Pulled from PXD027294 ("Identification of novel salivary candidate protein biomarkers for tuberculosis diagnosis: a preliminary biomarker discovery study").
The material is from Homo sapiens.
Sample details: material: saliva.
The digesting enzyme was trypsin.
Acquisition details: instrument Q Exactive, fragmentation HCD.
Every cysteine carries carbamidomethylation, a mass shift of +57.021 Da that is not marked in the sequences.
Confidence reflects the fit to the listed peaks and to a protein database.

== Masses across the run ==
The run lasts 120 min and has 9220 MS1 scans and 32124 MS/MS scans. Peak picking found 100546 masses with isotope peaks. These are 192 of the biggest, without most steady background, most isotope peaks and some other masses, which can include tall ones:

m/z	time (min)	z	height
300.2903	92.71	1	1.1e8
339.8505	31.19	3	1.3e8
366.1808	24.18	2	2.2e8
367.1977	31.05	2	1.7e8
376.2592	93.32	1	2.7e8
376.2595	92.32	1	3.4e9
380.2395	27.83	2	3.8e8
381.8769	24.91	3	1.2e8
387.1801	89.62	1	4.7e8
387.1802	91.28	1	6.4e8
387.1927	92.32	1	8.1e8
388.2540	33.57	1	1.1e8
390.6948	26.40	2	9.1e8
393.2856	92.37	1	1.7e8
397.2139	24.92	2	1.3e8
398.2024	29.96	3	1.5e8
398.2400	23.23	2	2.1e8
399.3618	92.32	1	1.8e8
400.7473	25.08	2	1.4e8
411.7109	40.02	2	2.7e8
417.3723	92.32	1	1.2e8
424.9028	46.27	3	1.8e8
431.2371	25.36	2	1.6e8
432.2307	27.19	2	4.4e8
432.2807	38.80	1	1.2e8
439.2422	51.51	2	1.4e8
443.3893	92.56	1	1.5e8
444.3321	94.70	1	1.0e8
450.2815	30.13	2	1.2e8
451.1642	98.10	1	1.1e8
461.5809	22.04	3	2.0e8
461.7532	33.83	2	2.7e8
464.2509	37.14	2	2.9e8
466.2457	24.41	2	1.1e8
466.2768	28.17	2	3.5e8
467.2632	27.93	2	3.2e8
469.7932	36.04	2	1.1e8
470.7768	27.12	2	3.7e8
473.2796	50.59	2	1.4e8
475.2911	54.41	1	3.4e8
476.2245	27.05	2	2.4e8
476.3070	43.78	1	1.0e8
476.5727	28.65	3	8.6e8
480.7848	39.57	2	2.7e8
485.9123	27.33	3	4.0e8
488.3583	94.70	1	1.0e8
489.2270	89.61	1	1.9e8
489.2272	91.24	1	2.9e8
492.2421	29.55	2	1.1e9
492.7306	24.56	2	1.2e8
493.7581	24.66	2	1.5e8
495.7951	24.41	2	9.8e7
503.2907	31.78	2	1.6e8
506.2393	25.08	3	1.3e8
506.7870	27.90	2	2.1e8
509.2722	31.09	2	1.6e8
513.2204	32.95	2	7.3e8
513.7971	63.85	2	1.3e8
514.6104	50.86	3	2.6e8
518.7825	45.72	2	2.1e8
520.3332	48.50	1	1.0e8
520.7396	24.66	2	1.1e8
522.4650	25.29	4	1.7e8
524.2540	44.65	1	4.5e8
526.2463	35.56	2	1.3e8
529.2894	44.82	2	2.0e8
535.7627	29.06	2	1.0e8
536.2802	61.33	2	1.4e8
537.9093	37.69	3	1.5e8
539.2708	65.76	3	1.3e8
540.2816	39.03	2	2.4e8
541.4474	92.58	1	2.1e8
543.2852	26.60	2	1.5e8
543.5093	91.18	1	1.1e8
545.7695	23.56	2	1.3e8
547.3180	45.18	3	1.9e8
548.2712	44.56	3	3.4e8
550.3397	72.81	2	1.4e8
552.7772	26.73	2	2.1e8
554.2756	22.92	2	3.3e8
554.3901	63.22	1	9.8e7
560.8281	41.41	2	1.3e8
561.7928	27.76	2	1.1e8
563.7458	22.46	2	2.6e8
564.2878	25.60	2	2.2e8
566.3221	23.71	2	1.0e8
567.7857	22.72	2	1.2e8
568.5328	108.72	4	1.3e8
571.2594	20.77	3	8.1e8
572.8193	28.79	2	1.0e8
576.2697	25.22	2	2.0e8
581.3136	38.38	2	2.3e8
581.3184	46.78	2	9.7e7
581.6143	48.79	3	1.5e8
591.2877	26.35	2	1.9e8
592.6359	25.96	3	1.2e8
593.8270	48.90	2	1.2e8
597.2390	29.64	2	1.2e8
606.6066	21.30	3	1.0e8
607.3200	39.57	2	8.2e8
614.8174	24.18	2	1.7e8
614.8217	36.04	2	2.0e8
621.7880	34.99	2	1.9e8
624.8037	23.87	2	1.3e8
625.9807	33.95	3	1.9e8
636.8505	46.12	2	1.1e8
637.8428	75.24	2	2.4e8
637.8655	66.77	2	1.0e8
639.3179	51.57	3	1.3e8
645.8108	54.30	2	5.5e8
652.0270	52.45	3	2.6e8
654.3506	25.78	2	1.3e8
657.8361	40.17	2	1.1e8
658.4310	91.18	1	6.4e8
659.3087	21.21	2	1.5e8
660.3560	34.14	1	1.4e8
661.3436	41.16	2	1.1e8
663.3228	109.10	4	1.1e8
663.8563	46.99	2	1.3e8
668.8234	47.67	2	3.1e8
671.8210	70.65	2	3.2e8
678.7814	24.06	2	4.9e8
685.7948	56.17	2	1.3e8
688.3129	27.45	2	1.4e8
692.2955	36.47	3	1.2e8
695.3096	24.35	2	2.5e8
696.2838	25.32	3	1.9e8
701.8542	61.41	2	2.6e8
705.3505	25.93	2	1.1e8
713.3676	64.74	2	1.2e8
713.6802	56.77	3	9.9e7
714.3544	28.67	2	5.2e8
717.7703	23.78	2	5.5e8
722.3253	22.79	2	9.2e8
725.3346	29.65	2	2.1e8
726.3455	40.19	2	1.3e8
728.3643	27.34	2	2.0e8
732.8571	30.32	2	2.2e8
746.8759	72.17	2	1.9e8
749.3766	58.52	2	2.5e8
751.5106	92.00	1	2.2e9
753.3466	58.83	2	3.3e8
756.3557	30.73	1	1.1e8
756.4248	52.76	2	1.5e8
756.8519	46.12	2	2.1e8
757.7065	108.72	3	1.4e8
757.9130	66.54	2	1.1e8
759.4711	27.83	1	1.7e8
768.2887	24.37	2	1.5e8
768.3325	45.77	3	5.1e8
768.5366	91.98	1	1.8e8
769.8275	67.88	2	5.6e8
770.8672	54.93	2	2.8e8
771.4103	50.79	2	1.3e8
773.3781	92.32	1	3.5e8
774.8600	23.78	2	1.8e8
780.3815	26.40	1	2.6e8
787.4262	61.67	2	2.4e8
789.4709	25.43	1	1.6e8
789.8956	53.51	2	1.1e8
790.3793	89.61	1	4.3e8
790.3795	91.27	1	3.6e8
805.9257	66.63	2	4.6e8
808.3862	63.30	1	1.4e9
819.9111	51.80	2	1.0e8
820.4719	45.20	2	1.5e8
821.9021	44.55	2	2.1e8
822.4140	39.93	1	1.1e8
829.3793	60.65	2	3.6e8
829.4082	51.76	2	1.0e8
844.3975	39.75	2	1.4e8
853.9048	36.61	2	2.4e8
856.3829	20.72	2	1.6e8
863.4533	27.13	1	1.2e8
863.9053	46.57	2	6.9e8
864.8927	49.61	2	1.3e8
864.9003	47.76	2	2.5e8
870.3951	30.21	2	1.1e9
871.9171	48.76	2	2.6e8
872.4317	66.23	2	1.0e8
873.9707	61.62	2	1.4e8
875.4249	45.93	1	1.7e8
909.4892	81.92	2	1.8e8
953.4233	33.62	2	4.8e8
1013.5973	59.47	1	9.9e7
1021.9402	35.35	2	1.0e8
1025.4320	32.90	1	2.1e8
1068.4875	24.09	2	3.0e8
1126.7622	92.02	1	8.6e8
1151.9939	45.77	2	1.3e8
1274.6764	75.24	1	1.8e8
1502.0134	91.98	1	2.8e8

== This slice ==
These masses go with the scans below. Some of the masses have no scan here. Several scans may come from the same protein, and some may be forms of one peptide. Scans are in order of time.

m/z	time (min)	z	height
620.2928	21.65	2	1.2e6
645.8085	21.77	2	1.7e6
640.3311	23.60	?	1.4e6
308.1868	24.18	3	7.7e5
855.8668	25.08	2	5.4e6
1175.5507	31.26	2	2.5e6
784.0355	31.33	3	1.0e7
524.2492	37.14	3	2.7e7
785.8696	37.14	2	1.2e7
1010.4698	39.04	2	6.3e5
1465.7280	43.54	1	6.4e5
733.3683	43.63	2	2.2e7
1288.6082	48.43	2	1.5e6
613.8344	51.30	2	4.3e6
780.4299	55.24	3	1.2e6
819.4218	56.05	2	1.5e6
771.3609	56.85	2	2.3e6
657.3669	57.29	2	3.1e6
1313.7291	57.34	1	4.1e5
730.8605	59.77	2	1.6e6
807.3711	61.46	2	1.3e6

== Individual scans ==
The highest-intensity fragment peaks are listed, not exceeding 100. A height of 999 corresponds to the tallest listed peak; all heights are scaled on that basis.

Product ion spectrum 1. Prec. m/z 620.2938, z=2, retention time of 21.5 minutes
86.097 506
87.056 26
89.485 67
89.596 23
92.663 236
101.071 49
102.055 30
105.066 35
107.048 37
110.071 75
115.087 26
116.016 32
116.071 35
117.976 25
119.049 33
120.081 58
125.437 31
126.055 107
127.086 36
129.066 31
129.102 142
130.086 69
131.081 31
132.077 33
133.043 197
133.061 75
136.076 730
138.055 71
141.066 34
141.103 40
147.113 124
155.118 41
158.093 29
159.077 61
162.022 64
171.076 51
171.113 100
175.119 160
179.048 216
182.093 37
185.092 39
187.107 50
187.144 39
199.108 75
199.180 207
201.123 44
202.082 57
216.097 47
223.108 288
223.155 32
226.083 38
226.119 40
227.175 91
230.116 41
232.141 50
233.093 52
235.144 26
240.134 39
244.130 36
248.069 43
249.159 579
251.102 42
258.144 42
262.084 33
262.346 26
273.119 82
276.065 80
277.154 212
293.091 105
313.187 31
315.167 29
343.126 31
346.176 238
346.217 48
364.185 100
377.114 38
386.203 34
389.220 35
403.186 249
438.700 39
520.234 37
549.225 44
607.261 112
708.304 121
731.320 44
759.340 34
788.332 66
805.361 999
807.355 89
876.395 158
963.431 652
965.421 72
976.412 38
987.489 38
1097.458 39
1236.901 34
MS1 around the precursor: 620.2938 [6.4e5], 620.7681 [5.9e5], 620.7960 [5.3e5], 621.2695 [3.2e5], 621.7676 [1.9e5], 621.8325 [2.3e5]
What it could be:
- LYSAPTSCQGR	99%
Fragment annotation: L/I immonium = 86.097, Q immonium = 101.071, internal-SA-CO = 131.081, C(cam) immonium = 133.043, Y immonium = 136.076, internal-SA-H2O = 141.066, y(1)-NH3 = 158.093, internal-SA = 159.077, internal-PT-CO = 171.113, y(1) = 175.119, internal-PT = 199.108, internal-YS-CO = 223.108, y(2) = 232.141, internal-YS-H2O = 233.093, internal-SC = 248.069, a(2) = 249.159, internal-YS = 251.102, b(2) = 277.154, b(3)-H2O = 346.176, b(3) = 364.185, y(7) 2+ = 403.186, y(8) 2+ = 438.700, y(4) = 520.234, y(5) = 607.261, y(6) = 708.304, y(7)-NH3 = 788.332, y(7) = 805.361, y(8) = 876.395, y(9) = 963.431

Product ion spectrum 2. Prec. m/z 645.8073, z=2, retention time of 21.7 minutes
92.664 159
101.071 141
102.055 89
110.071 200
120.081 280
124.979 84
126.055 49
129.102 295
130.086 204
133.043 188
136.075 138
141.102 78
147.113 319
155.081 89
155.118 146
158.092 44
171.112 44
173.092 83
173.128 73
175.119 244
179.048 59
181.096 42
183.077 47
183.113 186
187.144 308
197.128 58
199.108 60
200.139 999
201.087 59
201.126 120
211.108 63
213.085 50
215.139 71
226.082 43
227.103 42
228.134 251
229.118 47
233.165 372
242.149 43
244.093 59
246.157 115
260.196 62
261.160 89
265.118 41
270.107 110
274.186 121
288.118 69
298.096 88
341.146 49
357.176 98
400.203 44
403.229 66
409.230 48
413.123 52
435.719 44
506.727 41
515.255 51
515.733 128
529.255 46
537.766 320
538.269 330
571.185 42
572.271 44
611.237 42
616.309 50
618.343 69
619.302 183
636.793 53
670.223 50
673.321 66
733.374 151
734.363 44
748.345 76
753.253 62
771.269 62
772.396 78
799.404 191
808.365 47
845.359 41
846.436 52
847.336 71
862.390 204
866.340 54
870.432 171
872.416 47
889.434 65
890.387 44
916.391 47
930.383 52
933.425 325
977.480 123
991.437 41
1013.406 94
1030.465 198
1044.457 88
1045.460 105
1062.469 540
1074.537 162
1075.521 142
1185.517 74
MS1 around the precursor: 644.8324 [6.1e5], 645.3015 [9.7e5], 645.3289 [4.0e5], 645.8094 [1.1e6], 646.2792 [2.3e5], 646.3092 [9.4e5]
What it could be:
- FICHDQETIK	99%
Fragment annotation: Q immonium = 101.071, E immonium = 102.055, H immonium = 110.071, F immonium = 120.081, y(1)-H2O = 129.102, y(1)-NH3 = 130.086, C(cam) immonium = 133.043, y(1) = 147.113, a(2) = 233.165, y(2) = 260.196, b(2) = 261.160, internal-CHD = 413.123, y(7) 2+ = 435.719, y(8)-H2O 2+ = 506.727, y(8) 2+ = 515.733, y(9) 2+ = 572.271, y(5) = 618.343, y(6) = 733.374, y(7) = 870.432, b(7) = 930.383, b(8)-H2O = 1013.406, y(8) = 1030.465

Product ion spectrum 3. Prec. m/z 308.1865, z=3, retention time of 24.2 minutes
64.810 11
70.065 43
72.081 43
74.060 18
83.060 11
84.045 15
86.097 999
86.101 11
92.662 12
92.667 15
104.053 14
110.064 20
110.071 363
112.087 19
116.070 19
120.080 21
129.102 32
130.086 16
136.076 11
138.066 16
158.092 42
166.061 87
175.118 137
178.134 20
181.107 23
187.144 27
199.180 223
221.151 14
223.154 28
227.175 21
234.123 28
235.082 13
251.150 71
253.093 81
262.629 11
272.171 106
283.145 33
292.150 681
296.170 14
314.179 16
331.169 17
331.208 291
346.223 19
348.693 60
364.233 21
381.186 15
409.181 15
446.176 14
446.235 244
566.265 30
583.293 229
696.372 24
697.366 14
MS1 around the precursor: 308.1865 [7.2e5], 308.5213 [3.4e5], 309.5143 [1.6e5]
What it could be:
- LLIHDGVR	99%
Fragment annotation: V immonium = 72.081, L/I immonium = 86.097, H immonium = 110.071, R-NH3 immonium = 112.087, y(1)-NH3 = 158.092, y(1) = 175.118, a(2) = 199.180, internal-IH-CO = 223.154, b(2) = 227.175, internal-IH = 251.150, internal-HD = 253.093, y(5)-H2O 2+ = 283.145, y(5) 2+ = 292.150, y(3)-NH3 = 314.179, y(3) = 331.208, y(6) 2+ = 348.693, internal-LIH = 364.233, internal-HDGV = 409.181, y(4) = 446.235, y(5)-NH3 = 566.265, y(5) = 583.293, y(6) = 696.372

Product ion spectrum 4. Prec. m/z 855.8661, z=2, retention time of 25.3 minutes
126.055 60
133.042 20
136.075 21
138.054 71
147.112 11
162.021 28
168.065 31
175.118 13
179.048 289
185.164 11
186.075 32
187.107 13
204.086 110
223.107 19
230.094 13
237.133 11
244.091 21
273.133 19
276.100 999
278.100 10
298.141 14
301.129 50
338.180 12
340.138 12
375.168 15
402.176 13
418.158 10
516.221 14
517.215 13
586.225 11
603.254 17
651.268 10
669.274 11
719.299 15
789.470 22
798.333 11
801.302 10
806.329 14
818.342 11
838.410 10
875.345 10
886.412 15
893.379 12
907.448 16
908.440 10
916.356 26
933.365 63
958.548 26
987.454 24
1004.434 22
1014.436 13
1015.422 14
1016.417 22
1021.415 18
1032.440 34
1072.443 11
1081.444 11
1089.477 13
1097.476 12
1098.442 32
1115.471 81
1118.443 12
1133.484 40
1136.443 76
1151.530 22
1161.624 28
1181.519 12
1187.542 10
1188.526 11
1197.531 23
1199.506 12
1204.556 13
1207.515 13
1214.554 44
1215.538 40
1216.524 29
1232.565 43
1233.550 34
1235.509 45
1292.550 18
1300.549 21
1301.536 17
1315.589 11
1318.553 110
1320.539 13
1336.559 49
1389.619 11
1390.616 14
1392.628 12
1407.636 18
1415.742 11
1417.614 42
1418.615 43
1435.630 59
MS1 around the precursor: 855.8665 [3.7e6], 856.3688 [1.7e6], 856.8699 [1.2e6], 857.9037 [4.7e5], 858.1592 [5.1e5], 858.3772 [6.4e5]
What it could be: no reliable match

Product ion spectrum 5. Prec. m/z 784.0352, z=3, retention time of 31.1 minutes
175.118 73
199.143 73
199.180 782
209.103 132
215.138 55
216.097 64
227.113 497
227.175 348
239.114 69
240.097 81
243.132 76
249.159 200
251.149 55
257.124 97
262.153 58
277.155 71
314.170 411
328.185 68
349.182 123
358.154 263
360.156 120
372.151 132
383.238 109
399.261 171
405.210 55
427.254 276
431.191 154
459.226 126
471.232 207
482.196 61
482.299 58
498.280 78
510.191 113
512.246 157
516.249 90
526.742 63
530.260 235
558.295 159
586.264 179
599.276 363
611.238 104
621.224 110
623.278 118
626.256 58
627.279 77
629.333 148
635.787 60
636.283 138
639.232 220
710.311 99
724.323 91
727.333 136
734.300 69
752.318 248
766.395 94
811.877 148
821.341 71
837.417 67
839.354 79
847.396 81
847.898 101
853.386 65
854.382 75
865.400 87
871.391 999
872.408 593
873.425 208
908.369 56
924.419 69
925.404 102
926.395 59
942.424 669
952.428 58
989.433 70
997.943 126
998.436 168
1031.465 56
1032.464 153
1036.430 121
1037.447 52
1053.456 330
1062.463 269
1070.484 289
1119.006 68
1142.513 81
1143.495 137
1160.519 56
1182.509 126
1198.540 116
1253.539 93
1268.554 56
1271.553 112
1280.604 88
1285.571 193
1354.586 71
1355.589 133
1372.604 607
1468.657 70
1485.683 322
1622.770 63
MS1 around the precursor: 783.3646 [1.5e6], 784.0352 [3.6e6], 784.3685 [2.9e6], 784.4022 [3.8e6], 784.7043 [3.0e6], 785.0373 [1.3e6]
What it could be:
- LLEGEDAHLSSQQASGQSYSSR	99%
Fragment annotation: y(1) = 175.118, a(2) = 199.180, internal-AH = 209.103, internal-LE-CO = 215.138, internal-SQ = 216.097, b(2) = 227.175, internal-LE = 243.132, internal-HL = 251.149, internal-QQ = 257.124, y(2) = 262.153, y(3) = 349.182, y(4) = 512.246, y(10)-H2O 2+ = 526.742, y(5) = 599.276, y(6)-NH3 = 710.311, y(6) = 727.333, y(15) 2+ = 811.877, y(16) 2+ = 847.396, y(16) 2+ iso1 = 847.898, b(8) = 865.400, y(8) = 871.391, y(9)-H2O = 924.419, y(9)-NH3 = 925.404, y(9) = 942.424, y(19)-NH3 2+ = 989.433, y(19) 2+ = 997.943, y(10)-NH3 = 1053.456, y(20) 2+ = 1062.463, y(10) = 1070.484, y(21) 2+ = 1119.006, y(11) = 1198.540, y(12)-NH3 = 1268.554, b(12) = 1280.604, y(12) = 1285.571, y(13)-H2O = 1354.586, y(13)-NH3 = 1355.589, y(13) = 1372.604, y(14)-NH3 = 1468.657, y(14) = 1485.683

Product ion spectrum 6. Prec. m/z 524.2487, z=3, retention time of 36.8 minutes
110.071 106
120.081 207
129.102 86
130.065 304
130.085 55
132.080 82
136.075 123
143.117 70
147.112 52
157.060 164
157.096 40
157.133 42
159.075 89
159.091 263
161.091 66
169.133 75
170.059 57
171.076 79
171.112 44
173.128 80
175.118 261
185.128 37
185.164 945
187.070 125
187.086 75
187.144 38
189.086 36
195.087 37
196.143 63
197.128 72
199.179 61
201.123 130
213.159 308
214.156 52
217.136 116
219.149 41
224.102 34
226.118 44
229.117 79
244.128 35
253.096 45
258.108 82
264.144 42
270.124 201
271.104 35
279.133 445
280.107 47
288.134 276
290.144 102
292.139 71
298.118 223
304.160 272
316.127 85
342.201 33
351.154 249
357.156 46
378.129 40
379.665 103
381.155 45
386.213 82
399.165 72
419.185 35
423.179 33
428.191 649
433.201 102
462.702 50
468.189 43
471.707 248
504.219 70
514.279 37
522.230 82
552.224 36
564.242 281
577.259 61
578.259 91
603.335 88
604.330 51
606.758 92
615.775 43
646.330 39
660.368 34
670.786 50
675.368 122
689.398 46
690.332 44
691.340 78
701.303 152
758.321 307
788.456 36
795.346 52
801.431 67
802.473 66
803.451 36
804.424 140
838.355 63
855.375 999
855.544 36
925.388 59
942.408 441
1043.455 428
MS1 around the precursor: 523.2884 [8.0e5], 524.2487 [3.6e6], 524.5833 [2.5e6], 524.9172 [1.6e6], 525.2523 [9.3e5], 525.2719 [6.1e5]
What it could be:
- LVEWTSPGHMEER	99%
Fragment annotation: H immonium = 110.071, W immonium = 159.091, internal-TS-CO = 161.091, internal-TS-H2O = 171.076, y(1) = 175.118, a(2) = 185.164, internal-TS = 189.086, internal-GH = 195.087, internal-VE-CO = 201.123, b(2) = 213.159, internal-VE = 229.117, internal-WT-H2O = 270.124, internal-WT = 288.134, internal-PGH = 292.139, internal-EW-H2O = 298.118, y(2) = 304.160, internal-EW = 316.127, b(3) = 342.201, y(5) 2+ = 351.154, y(6) 2+ = 379.665, y(7)-H2O 2+ = 419.185, internal-PGHM = 423.179, y(7) 2+ = 428.191, y(3) = 433.201, y(8)-H2O 2+ = 462.702, y(8) 2+ = 471.707, y(9) 2+ = 522.230, internal-PGHME = 552.224, y(4) = 564.242, y(10)-NH3 2+ = 606.758, y(11)-H2O 2+ = 670.786, y(5) = 701.303, y(6) = 758.321, y(7)-NH3 = 838.355, y(7) = 855.375, y(8)-NH3 = 925.388, y(8) = 942.408, y(9) = 1043.455

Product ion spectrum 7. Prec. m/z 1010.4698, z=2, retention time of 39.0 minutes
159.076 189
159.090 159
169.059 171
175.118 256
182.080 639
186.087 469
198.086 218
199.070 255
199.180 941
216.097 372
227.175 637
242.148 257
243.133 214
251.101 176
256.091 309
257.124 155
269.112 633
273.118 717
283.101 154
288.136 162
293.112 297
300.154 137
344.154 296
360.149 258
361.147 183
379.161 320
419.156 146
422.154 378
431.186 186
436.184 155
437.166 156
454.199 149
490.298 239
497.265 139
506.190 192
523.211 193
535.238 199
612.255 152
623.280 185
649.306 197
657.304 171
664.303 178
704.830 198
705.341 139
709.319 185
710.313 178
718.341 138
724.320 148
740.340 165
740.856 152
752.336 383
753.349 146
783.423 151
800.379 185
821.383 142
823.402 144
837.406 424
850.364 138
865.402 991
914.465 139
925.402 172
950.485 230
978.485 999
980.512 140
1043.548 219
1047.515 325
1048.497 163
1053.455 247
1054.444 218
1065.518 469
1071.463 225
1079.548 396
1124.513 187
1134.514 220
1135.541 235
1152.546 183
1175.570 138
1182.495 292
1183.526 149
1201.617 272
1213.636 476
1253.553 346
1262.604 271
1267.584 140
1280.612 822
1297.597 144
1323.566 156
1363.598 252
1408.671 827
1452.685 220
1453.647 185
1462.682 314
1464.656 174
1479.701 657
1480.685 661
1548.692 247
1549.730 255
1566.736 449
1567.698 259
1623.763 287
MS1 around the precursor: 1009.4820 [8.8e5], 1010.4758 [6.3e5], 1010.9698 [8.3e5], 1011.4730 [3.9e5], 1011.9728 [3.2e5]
Against scan 5, the neutral mass is about 330.16 Da lighter. Recurring here: that scan's b(2), b(8) and b(12). Moved by the same mass: scan 5's y(4) to 182.080 (y(1) here), y(5) to 269.112 (y(2) here), y(9) to 612.255 (y(6) here).
What it could be:
- LLEGEDAHLSSQQASGQSY	99%
Fragment annotation: internal-AS = 159.076, y(1) = 182.080, internal-GQ = 186.087, internal-SQ-H2O = 198.086, a(2) = 199.180, internal-SQ = 216.097, b(2) = 227.175, internal-LE = 243.133, y(2)-H2O = 251.101, internal-QQ = 257.124, y(2) = 269.112, internal-SGQ = 273.118, internal-LEG = 300.154, internal-SQQ = 344.154, internal-SGQS = 360.149, y(3)-H2O = 379.161, internal-SSQQ = 431.186, y(4)-H2O = 436.184, y(4)-NH3 = 437.166, y(4) = 454.199, y(5)-H2O = 523.211, y(6) = 612.255, b(6) = 657.304, b(13) 2+ = 704.830, a(8) = 837.406, y(8)-H2O = 850.364, b(8) = 865.402, a(9) = 950.485, b(9) = 978.485, b(10)-H2O = 1047.515, b(10) = 1065.518, b(11) = 1152.546, b(12)-H2O = 1262.604, b(12) = 1280.612, y(13) = 1363.598, b(13) = 1408.671, b(14)-NH3 = 1462.682, b(14) = 1479.701, b(15)-NH3 = 1549.730, b(15) = 1566.736, b(16) = 1623.763

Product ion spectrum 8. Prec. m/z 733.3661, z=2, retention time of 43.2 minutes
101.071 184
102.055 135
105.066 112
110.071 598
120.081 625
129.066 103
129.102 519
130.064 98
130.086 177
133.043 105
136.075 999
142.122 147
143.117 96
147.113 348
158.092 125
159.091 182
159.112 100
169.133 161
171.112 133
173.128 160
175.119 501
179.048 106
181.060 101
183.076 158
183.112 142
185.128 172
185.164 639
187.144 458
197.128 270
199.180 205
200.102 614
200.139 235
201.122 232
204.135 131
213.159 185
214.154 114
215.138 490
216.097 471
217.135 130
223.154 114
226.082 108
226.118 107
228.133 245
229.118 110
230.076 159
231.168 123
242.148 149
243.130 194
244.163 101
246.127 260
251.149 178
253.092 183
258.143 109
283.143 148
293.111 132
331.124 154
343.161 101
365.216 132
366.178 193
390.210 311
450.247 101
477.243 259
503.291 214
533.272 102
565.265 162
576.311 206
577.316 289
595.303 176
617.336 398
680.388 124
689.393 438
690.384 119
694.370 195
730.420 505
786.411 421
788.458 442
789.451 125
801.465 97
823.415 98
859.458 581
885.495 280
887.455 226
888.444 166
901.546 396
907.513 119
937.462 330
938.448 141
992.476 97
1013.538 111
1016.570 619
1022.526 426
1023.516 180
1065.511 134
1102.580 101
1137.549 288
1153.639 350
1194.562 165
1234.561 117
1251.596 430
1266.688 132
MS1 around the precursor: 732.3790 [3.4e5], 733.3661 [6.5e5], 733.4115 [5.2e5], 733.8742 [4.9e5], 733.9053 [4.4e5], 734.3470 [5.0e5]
What it could be:
- LTNDYELNITNR	99%
Fragment annotation: E immonium = 102.055, Y immonium = 136.075, y(1)-NH3 = 158.092, y(1) = 175.119, a(2) = 187.144, b(2)-H2O = 197.128, b(2) = 215.138, internal-TND = 331.124, y(3) = 390.210, y(4) = 503.291, y(5) = 617.336, y(6) = 730.420, y(7) = 859.458, y(8) = 1022.526, y(9) = 1137.549, y(10)-NH3 = 1234.561, y(10) = 1251.596

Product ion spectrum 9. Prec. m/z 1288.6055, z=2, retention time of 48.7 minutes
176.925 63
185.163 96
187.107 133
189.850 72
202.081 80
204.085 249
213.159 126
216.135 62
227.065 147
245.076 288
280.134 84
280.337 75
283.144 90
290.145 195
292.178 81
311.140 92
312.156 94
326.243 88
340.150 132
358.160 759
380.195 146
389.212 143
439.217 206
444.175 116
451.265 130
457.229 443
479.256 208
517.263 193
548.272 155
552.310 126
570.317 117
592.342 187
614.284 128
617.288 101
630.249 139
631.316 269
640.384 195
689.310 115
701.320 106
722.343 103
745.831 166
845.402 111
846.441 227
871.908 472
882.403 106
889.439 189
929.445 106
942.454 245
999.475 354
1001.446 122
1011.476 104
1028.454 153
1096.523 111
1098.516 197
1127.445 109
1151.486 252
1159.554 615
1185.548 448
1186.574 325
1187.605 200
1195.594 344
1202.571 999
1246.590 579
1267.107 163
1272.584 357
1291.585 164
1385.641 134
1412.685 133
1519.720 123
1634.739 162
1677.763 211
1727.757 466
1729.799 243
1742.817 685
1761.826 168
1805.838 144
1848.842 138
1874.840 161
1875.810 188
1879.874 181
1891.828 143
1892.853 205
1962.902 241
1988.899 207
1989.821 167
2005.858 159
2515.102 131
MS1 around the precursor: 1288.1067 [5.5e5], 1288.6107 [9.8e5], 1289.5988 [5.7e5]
What it could be:
- EDIVLNSQNCISPSETRN[Deamidated]QVDR as its M+1 isotope	80%
- EDIVLNSQNCISPSETRNQ[Deamidated]VDR as its M+1 isotope	10%
Fragment annotation (best match): b(2)-H2O = 227.065, b(2) = 245.076, y(2) = 290.145, internal-IVL = 326.243, b(3)-H2O = 340.150, b(3) = 358.160, y(3) = 389.212, b(4)-H2O = 439.217, b(4) = 457.229, y(4) = 517.263, b(5)-H2O = 552.310, b(5) = 570.317, y(5)-H2O = 614.284, y(7) = 889.439, y(8)-NH3 = 1001.446, y(10)-NH3 = 1185.548, y(10) = 1202.571, y(11)-NH3 = 1272.584, y(12)-NH3 = 1385.641, y(16)-NH3 = 1874.840, y(16) = 1891.828, y(17)-NH3 = 1988.899

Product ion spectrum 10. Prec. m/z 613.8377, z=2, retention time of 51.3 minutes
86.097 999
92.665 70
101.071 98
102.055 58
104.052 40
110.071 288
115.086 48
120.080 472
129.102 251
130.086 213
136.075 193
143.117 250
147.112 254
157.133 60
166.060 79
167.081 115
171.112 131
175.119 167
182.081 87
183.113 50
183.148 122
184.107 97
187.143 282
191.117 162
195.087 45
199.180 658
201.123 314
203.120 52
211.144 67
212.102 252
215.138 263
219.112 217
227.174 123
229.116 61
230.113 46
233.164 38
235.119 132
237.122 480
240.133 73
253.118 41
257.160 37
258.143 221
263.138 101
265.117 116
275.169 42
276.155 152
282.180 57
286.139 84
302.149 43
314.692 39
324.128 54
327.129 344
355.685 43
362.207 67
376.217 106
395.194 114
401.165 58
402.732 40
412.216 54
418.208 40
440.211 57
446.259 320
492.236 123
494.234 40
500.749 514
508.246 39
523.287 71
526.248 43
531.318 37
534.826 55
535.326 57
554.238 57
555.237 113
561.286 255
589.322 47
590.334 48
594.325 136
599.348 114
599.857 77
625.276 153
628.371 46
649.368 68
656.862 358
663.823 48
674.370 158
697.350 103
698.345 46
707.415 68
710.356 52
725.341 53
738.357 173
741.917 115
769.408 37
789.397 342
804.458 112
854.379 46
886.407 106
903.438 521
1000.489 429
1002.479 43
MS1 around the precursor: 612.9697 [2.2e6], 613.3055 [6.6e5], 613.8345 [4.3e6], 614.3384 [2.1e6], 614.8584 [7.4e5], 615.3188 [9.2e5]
What it could be:
- LLPNDIDGLEK	99%
Fragment annotation: L/I immonium = 86.097, E immonium = 102.055, y(1)-H2O = 129.102, y(1)-NH3 = 130.086, y(1) = 147.112, a(2) = 199.180, b(2) = 227.174, y(2)-H2O = 258.143, y(2) = 276.155, internal-IDG = 286.139, internal-PND = 327.129, internal-DIDG = 401.165, internal-LPND = 440.211, y(4) = 446.259, y(9)-NH3 2+ = 492.236, y(9) 2+ = 500.749, internal-PNDID = 555.237, y(5) = 561.286, y(6) = 674.370, y(7) = 789.397, y(8)-NH3 = 886.407, y(8) = 903.438, y(9) = 1000.489

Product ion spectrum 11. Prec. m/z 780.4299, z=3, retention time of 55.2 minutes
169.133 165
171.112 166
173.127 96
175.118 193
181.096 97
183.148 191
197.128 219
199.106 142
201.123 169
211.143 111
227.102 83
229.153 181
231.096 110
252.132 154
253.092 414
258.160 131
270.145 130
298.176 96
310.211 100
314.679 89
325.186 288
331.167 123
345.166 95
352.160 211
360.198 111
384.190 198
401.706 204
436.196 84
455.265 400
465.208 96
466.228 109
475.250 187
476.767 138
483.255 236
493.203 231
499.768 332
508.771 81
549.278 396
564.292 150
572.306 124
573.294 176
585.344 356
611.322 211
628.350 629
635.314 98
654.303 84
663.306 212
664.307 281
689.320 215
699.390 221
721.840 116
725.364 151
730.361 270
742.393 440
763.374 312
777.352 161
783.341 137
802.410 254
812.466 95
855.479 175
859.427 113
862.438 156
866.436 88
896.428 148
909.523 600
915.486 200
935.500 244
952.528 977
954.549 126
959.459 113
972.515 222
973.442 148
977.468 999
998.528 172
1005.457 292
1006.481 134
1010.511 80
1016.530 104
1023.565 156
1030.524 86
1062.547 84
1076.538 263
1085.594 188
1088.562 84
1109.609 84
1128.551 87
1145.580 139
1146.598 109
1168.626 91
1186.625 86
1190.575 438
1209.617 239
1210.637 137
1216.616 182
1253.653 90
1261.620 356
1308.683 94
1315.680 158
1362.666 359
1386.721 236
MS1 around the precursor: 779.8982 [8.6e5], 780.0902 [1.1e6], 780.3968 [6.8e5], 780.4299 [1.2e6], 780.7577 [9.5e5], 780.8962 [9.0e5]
What it could be:
- VAPDEHPILLTEAPLNPKIN[Deamidated]R as its M+1 isotope	20%
- VAPDEHPILLTEAPLN[Deamidated]PKINR as its M+1 isotope	15%
Fragment annotation (best match): b(2) = 171.112, y(1) = 175.118, b(14) 2+ = 742.393, b(8) = 859.427, b(9) = 972.515, b(10) = 1085.594, b(11)-H2O = 1168.626, b(12) = 1315.680, b(13) = 1386.721

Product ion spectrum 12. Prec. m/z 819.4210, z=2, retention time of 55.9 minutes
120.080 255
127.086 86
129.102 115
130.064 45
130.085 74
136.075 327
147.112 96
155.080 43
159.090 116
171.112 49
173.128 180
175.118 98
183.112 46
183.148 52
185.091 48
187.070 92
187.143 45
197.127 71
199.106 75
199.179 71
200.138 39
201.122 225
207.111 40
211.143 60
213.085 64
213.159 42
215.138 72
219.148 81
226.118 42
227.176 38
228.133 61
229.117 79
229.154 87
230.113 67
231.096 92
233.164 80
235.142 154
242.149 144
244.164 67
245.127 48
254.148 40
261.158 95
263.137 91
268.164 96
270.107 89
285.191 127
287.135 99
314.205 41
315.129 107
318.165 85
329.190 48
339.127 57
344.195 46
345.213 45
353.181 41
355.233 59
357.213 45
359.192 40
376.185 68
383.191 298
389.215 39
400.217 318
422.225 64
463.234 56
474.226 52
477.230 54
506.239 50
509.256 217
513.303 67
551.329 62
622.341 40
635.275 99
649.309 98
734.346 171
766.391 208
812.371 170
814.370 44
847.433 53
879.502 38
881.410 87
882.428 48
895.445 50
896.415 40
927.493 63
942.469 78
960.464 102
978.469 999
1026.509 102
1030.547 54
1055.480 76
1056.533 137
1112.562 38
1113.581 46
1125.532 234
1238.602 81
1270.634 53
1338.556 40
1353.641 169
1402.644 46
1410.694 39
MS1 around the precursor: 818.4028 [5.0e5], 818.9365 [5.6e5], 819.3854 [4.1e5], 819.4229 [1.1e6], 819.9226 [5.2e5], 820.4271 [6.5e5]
What it could be:
- IK[Carbamyl]DLFPDGSISSSTK	85%
Fragment annotation: F immonium = 120.080, y(1)-H2O = 129.102, y(1)-NH3 = 130.085, y(1) = 147.112, b(2)-NH3 = 268.164, internal-PDG = 270.107, b(2) = 285.191, y(3)-NH3 = 318.165, internal-DLF = 376.185, b(3)-NH3 = 383.191, b(3) = 400.217, y(4) = 422.225, y(5) = 509.256, b(4) = 513.303, y(6) = 622.341, y(8) = 766.391, y(9) = 881.410, y(10)-H2O = 960.464, y(10) = 978.469, b(10)-NH3 = 1112.562, y(11) = 1125.532, y(12) = 1238.602, y(13) = 1353.641

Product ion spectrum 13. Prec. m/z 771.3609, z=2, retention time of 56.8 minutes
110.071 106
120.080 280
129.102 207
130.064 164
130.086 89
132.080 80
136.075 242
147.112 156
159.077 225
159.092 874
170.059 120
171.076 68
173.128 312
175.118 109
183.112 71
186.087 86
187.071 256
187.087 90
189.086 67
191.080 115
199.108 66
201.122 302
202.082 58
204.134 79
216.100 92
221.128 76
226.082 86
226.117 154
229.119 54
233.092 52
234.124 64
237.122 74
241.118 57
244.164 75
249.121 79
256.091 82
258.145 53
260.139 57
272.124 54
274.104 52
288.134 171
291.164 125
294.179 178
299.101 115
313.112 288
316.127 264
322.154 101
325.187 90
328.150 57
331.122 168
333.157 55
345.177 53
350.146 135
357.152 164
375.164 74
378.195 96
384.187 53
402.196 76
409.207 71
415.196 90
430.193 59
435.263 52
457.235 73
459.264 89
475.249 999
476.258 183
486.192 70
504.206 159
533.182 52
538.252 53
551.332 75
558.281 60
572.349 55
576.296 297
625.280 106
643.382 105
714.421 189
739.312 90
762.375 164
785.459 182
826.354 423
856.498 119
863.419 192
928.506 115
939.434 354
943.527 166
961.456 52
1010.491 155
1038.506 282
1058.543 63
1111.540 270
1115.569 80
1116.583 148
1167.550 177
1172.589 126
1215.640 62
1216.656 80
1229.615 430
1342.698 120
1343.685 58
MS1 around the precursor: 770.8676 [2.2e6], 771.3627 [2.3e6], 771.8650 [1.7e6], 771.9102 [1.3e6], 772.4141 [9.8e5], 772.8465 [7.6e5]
What it could be:
- STWEVISNSEDFK	99%
Fragment annotation: F immonium = 120.080, y(1)-H2O = 129.102, y(1)-NH3 = 130.086, y(1) = 147.112, W immonium = 159.092, b(2)-H2O = 171.076, b(2) = 189.086, y(2) = 294.179, b(3)-H2O = 357.152, b(3) = 375.164, internal-ISNS = 402.196, y(3) = 409.207, internal-WEV = 415.196, b(4)-H2O = 486.192, b(4) = 504.206, y(4) = 538.252, y(5) = 625.280, y(7) = 826.354, y(8) = 939.434, y(9) = 1038.506, y(10) = 1167.550
Likely interfering peptide: DASGVTFTWTPSSGK, 2+, precursor 770.87. Ions: b(2) = 187.071, y(2) = 204.134, b(3) = 274.104, y(3) = 291.164, b(4) = 331.122, y(4) = 378.195, b(5) = 430.193, y(5) = 475.249, y(6) = 576.296, y(7) = 762.375, y(8) = 863.419, y(9) = 1010.491, y(10) = 1111.540

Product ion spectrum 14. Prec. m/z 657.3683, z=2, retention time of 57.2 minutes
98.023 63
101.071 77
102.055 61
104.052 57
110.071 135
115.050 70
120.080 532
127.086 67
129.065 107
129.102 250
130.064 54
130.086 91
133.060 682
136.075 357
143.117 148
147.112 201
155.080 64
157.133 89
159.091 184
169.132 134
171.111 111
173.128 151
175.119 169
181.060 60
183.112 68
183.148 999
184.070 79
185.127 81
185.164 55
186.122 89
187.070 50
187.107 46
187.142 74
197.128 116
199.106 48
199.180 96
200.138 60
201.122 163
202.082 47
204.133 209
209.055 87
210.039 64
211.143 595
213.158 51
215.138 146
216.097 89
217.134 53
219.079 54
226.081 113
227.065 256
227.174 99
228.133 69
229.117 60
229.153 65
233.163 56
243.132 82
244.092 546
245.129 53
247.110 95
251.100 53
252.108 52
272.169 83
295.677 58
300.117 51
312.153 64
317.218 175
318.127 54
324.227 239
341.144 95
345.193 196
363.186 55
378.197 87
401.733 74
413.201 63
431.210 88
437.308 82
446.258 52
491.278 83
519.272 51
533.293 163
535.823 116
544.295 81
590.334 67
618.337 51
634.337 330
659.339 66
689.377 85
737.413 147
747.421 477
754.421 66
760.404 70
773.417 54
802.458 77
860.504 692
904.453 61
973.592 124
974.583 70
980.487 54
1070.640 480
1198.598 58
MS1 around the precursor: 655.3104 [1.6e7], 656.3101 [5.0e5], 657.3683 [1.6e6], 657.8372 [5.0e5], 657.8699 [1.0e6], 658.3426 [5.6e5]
What it could be:
- DQPIILTSELGK	99%
Fragment annotation: Q immonium = 101.071, E immonium = 102.055, y(1)-H2O = 129.102, y(1)-NH3 = 130.086, y(1) = 147.112, y(2)-H2O = 186.122, y(2)-NH3 = 187.107, y(2) = 204.133, a(2) = 216.097, b(2)-H2O = 226.081, b(2)-NH3 = 227.065, b(2) = 244.092, internal-TSE-H2O = 300.117, y(3) = 317.218, internal-TSE = 318.127, internal-PII = 324.227, b(3) = 341.144, internal-LTSE = 431.210, internal-PIIL = 437.308, y(4) = 446.258, y(5) = 533.293, y(10) 2+ = 535.823, y(6) = 634.337, y(7) = 747.421, y(8) = 860.504, y(9) = 973.592, b(9)-NH3 = 980.487, y(10) = 1070.640

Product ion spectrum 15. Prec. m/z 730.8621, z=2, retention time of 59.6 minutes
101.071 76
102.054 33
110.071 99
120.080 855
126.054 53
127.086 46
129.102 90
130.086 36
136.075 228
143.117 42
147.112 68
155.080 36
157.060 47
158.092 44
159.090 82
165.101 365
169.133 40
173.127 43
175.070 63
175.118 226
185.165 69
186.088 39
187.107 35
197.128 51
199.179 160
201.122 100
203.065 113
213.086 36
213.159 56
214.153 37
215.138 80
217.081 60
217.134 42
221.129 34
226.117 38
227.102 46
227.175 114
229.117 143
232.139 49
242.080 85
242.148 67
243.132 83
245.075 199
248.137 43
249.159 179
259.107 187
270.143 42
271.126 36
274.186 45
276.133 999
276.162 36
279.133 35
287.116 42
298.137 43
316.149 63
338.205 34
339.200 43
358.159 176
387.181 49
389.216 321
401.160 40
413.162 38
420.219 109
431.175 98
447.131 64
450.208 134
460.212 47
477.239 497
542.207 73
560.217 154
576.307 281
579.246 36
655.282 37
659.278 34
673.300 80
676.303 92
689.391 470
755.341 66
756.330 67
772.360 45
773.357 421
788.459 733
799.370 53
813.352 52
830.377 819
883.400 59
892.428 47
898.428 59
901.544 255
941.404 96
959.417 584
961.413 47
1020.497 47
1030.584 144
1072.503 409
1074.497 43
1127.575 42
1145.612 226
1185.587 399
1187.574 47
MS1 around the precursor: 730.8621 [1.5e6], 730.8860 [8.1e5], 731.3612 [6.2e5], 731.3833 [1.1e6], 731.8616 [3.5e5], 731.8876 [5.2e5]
What it could be:
- FQLLEGPPESMGR	99%
Fragment annotation: Q immonium = 101.071, E immonium = 102.054, F immonium = 120.080, internal-GP-CO = 127.086, internal-GP = 155.080, y(1)-NH3 = 158.092, y(1) = 175.118, internal-LL-CO = 199.179, internal-QL-CO = 214.153, internal-LE-CO = 215.138, internal-ES = 217.081, internal-PE = 227.102, internal-LL = 227.175, y(2) = 232.139, internal-QL = 242.148, internal-LE = 243.132, a(2) = 248.137, b(2)-NH3 = 259.107, b(2) = 276.133, y(7) 2+ = 387.181, b(3) = 389.216, y(4) = 450.208, y(5) = 579.246, y(6)-NH3 = 659.278, y(6) = 676.303, y(7)-H2O = 755.341, y(7)-NH3 = 756.330, y(7) = 773.357, y(8)-NH3 = 813.352, y(8) = 830.377, y(9)-H2O = 941.404, y(9) = 959.417, y(10) = 1072.503, y(11) = 1185.587
Likely interfering peptide: SDIDEIVLVGGSTR, 2+, precursor 730.88. Ions: b(2) = 203.065, b(3) = 316.149, y(4) = 420.219, b(4) = 431.175, y(5) = 477.239, b(5) = 560.217, y(6) = 576.307, b(6) = 673.300, y(7) = 689.391, y(8) = 788.459, y(9) = 901.544, y(10) = 1030.584, y(11) = 1145.612

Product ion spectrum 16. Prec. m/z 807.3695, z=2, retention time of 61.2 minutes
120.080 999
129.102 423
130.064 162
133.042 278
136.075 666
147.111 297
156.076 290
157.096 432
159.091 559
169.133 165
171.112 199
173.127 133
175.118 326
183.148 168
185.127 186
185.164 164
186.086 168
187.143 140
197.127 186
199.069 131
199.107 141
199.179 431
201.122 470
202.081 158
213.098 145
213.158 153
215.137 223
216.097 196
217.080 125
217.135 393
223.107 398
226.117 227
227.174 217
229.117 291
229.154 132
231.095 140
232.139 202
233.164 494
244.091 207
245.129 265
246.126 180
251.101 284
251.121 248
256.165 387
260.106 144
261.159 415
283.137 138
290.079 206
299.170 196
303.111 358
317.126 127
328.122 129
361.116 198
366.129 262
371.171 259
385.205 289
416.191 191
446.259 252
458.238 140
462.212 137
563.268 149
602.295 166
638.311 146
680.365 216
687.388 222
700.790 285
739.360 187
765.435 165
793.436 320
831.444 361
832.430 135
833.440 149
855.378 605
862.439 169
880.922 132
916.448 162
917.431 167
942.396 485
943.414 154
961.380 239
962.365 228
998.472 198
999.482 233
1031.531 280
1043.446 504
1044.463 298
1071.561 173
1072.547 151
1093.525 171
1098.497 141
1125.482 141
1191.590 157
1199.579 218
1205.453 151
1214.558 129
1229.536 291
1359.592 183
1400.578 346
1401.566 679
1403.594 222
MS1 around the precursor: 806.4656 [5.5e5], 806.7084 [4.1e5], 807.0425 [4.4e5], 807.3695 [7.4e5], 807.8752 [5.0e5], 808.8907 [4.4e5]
Against scan 6, the neutral mass is about 43.00 Da heavier. Shared peaks include scan 6's y(1), y(7), y(8) and y(9). Moved by the same mass: scan 6's b(2) to 256.165, b(3) to 385.205.
What it could be:
- [Carbamyl]-LVEWTSPGHMEER	65%
Fragment annotation: a(1) = 129.102, b(1) = 157.096, W immonium = 159.091, y(1) = 175.118, b(2) = 256.165, b(3) = 385.205, y(7) = 855.378, y(8) = 942.396, y(9) = 1043.446, y(10) = 1229.536

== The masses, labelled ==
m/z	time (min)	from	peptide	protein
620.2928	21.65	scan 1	LYSAPTSCQGR	ENDOU
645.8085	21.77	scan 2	FICHDQETIK	PGM2
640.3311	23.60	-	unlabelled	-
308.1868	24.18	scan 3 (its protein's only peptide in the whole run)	LLIHDGVR	LHPP (rests on one peptide)
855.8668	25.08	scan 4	unlabelled	-
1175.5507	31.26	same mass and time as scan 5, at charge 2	LLEGEDAHLSSQQASGQSYSSR	KRT16 (or a close relative), a contaminant
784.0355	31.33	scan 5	LLEGEDAHLSSQQASGQSYSSR	KRT16 (or a close relative), a contaminant
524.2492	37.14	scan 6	LVEWTSPGHMEER	SERPINB13
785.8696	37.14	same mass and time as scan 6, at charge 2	LVEWTSPGHMEER	SERPINB13
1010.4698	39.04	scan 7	LLEGEDAHLSSQQASGQSY	KRT16 (or a close relative), a contaminant
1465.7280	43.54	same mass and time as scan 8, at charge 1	LTNDYELNITNR	SERPINB13
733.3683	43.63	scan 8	LTNDYELNITNR	SERPINB13
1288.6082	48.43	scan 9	EDIVLNSQNCISPSETRN[Deamidated]QVDR as its M+1 isotope (uncertain)	ENDOU
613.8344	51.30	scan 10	LLPNDIDGLEK	SERPINB13
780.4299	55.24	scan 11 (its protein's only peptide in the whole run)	VAPDEHPILLTEAPLNPKIN[Deamidated]R as its M+1 isotope (only a guess)	ACTBL2, if the peptide is right (rests on one peptide)
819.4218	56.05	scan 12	IK[Carbamyl]DLFPDGSISSSTK	SERPINB13
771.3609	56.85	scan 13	STWEVISNSEDFK	CLCA4
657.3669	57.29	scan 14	DQPIILTSELGK	IL36G
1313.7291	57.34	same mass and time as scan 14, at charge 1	DQPIILTSELGK	IL36G
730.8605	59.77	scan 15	FQLLEGPPESMGR	GDI1
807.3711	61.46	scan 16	[Carbamyl]-LVEWTSPGHMEER (uncertain)	SERPINB13, if the peptide is right

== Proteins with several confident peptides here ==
- Scans 1 and 9: 2 peptides of Uridylate-specific endoribonuclease (ENDOU, P21128). These scans cover residues 83-93 and 159-180 of its 410 residues.
- Scans 5 and 7: 2 peptides of Keratin, type I cytoskeletal 16 (KRT16, P08779), a common contaminant. These scans cover residues 420-441 of its 473 residues.
- Scans 6, 8, 10 and 12: 4 peptides of Serpin B13 (SERPINB13, Q9UIV8). These scans cover residues 96-107, 160-174, 247-257 and 267-279 of its 391 residues. Scan 16 may belong here too.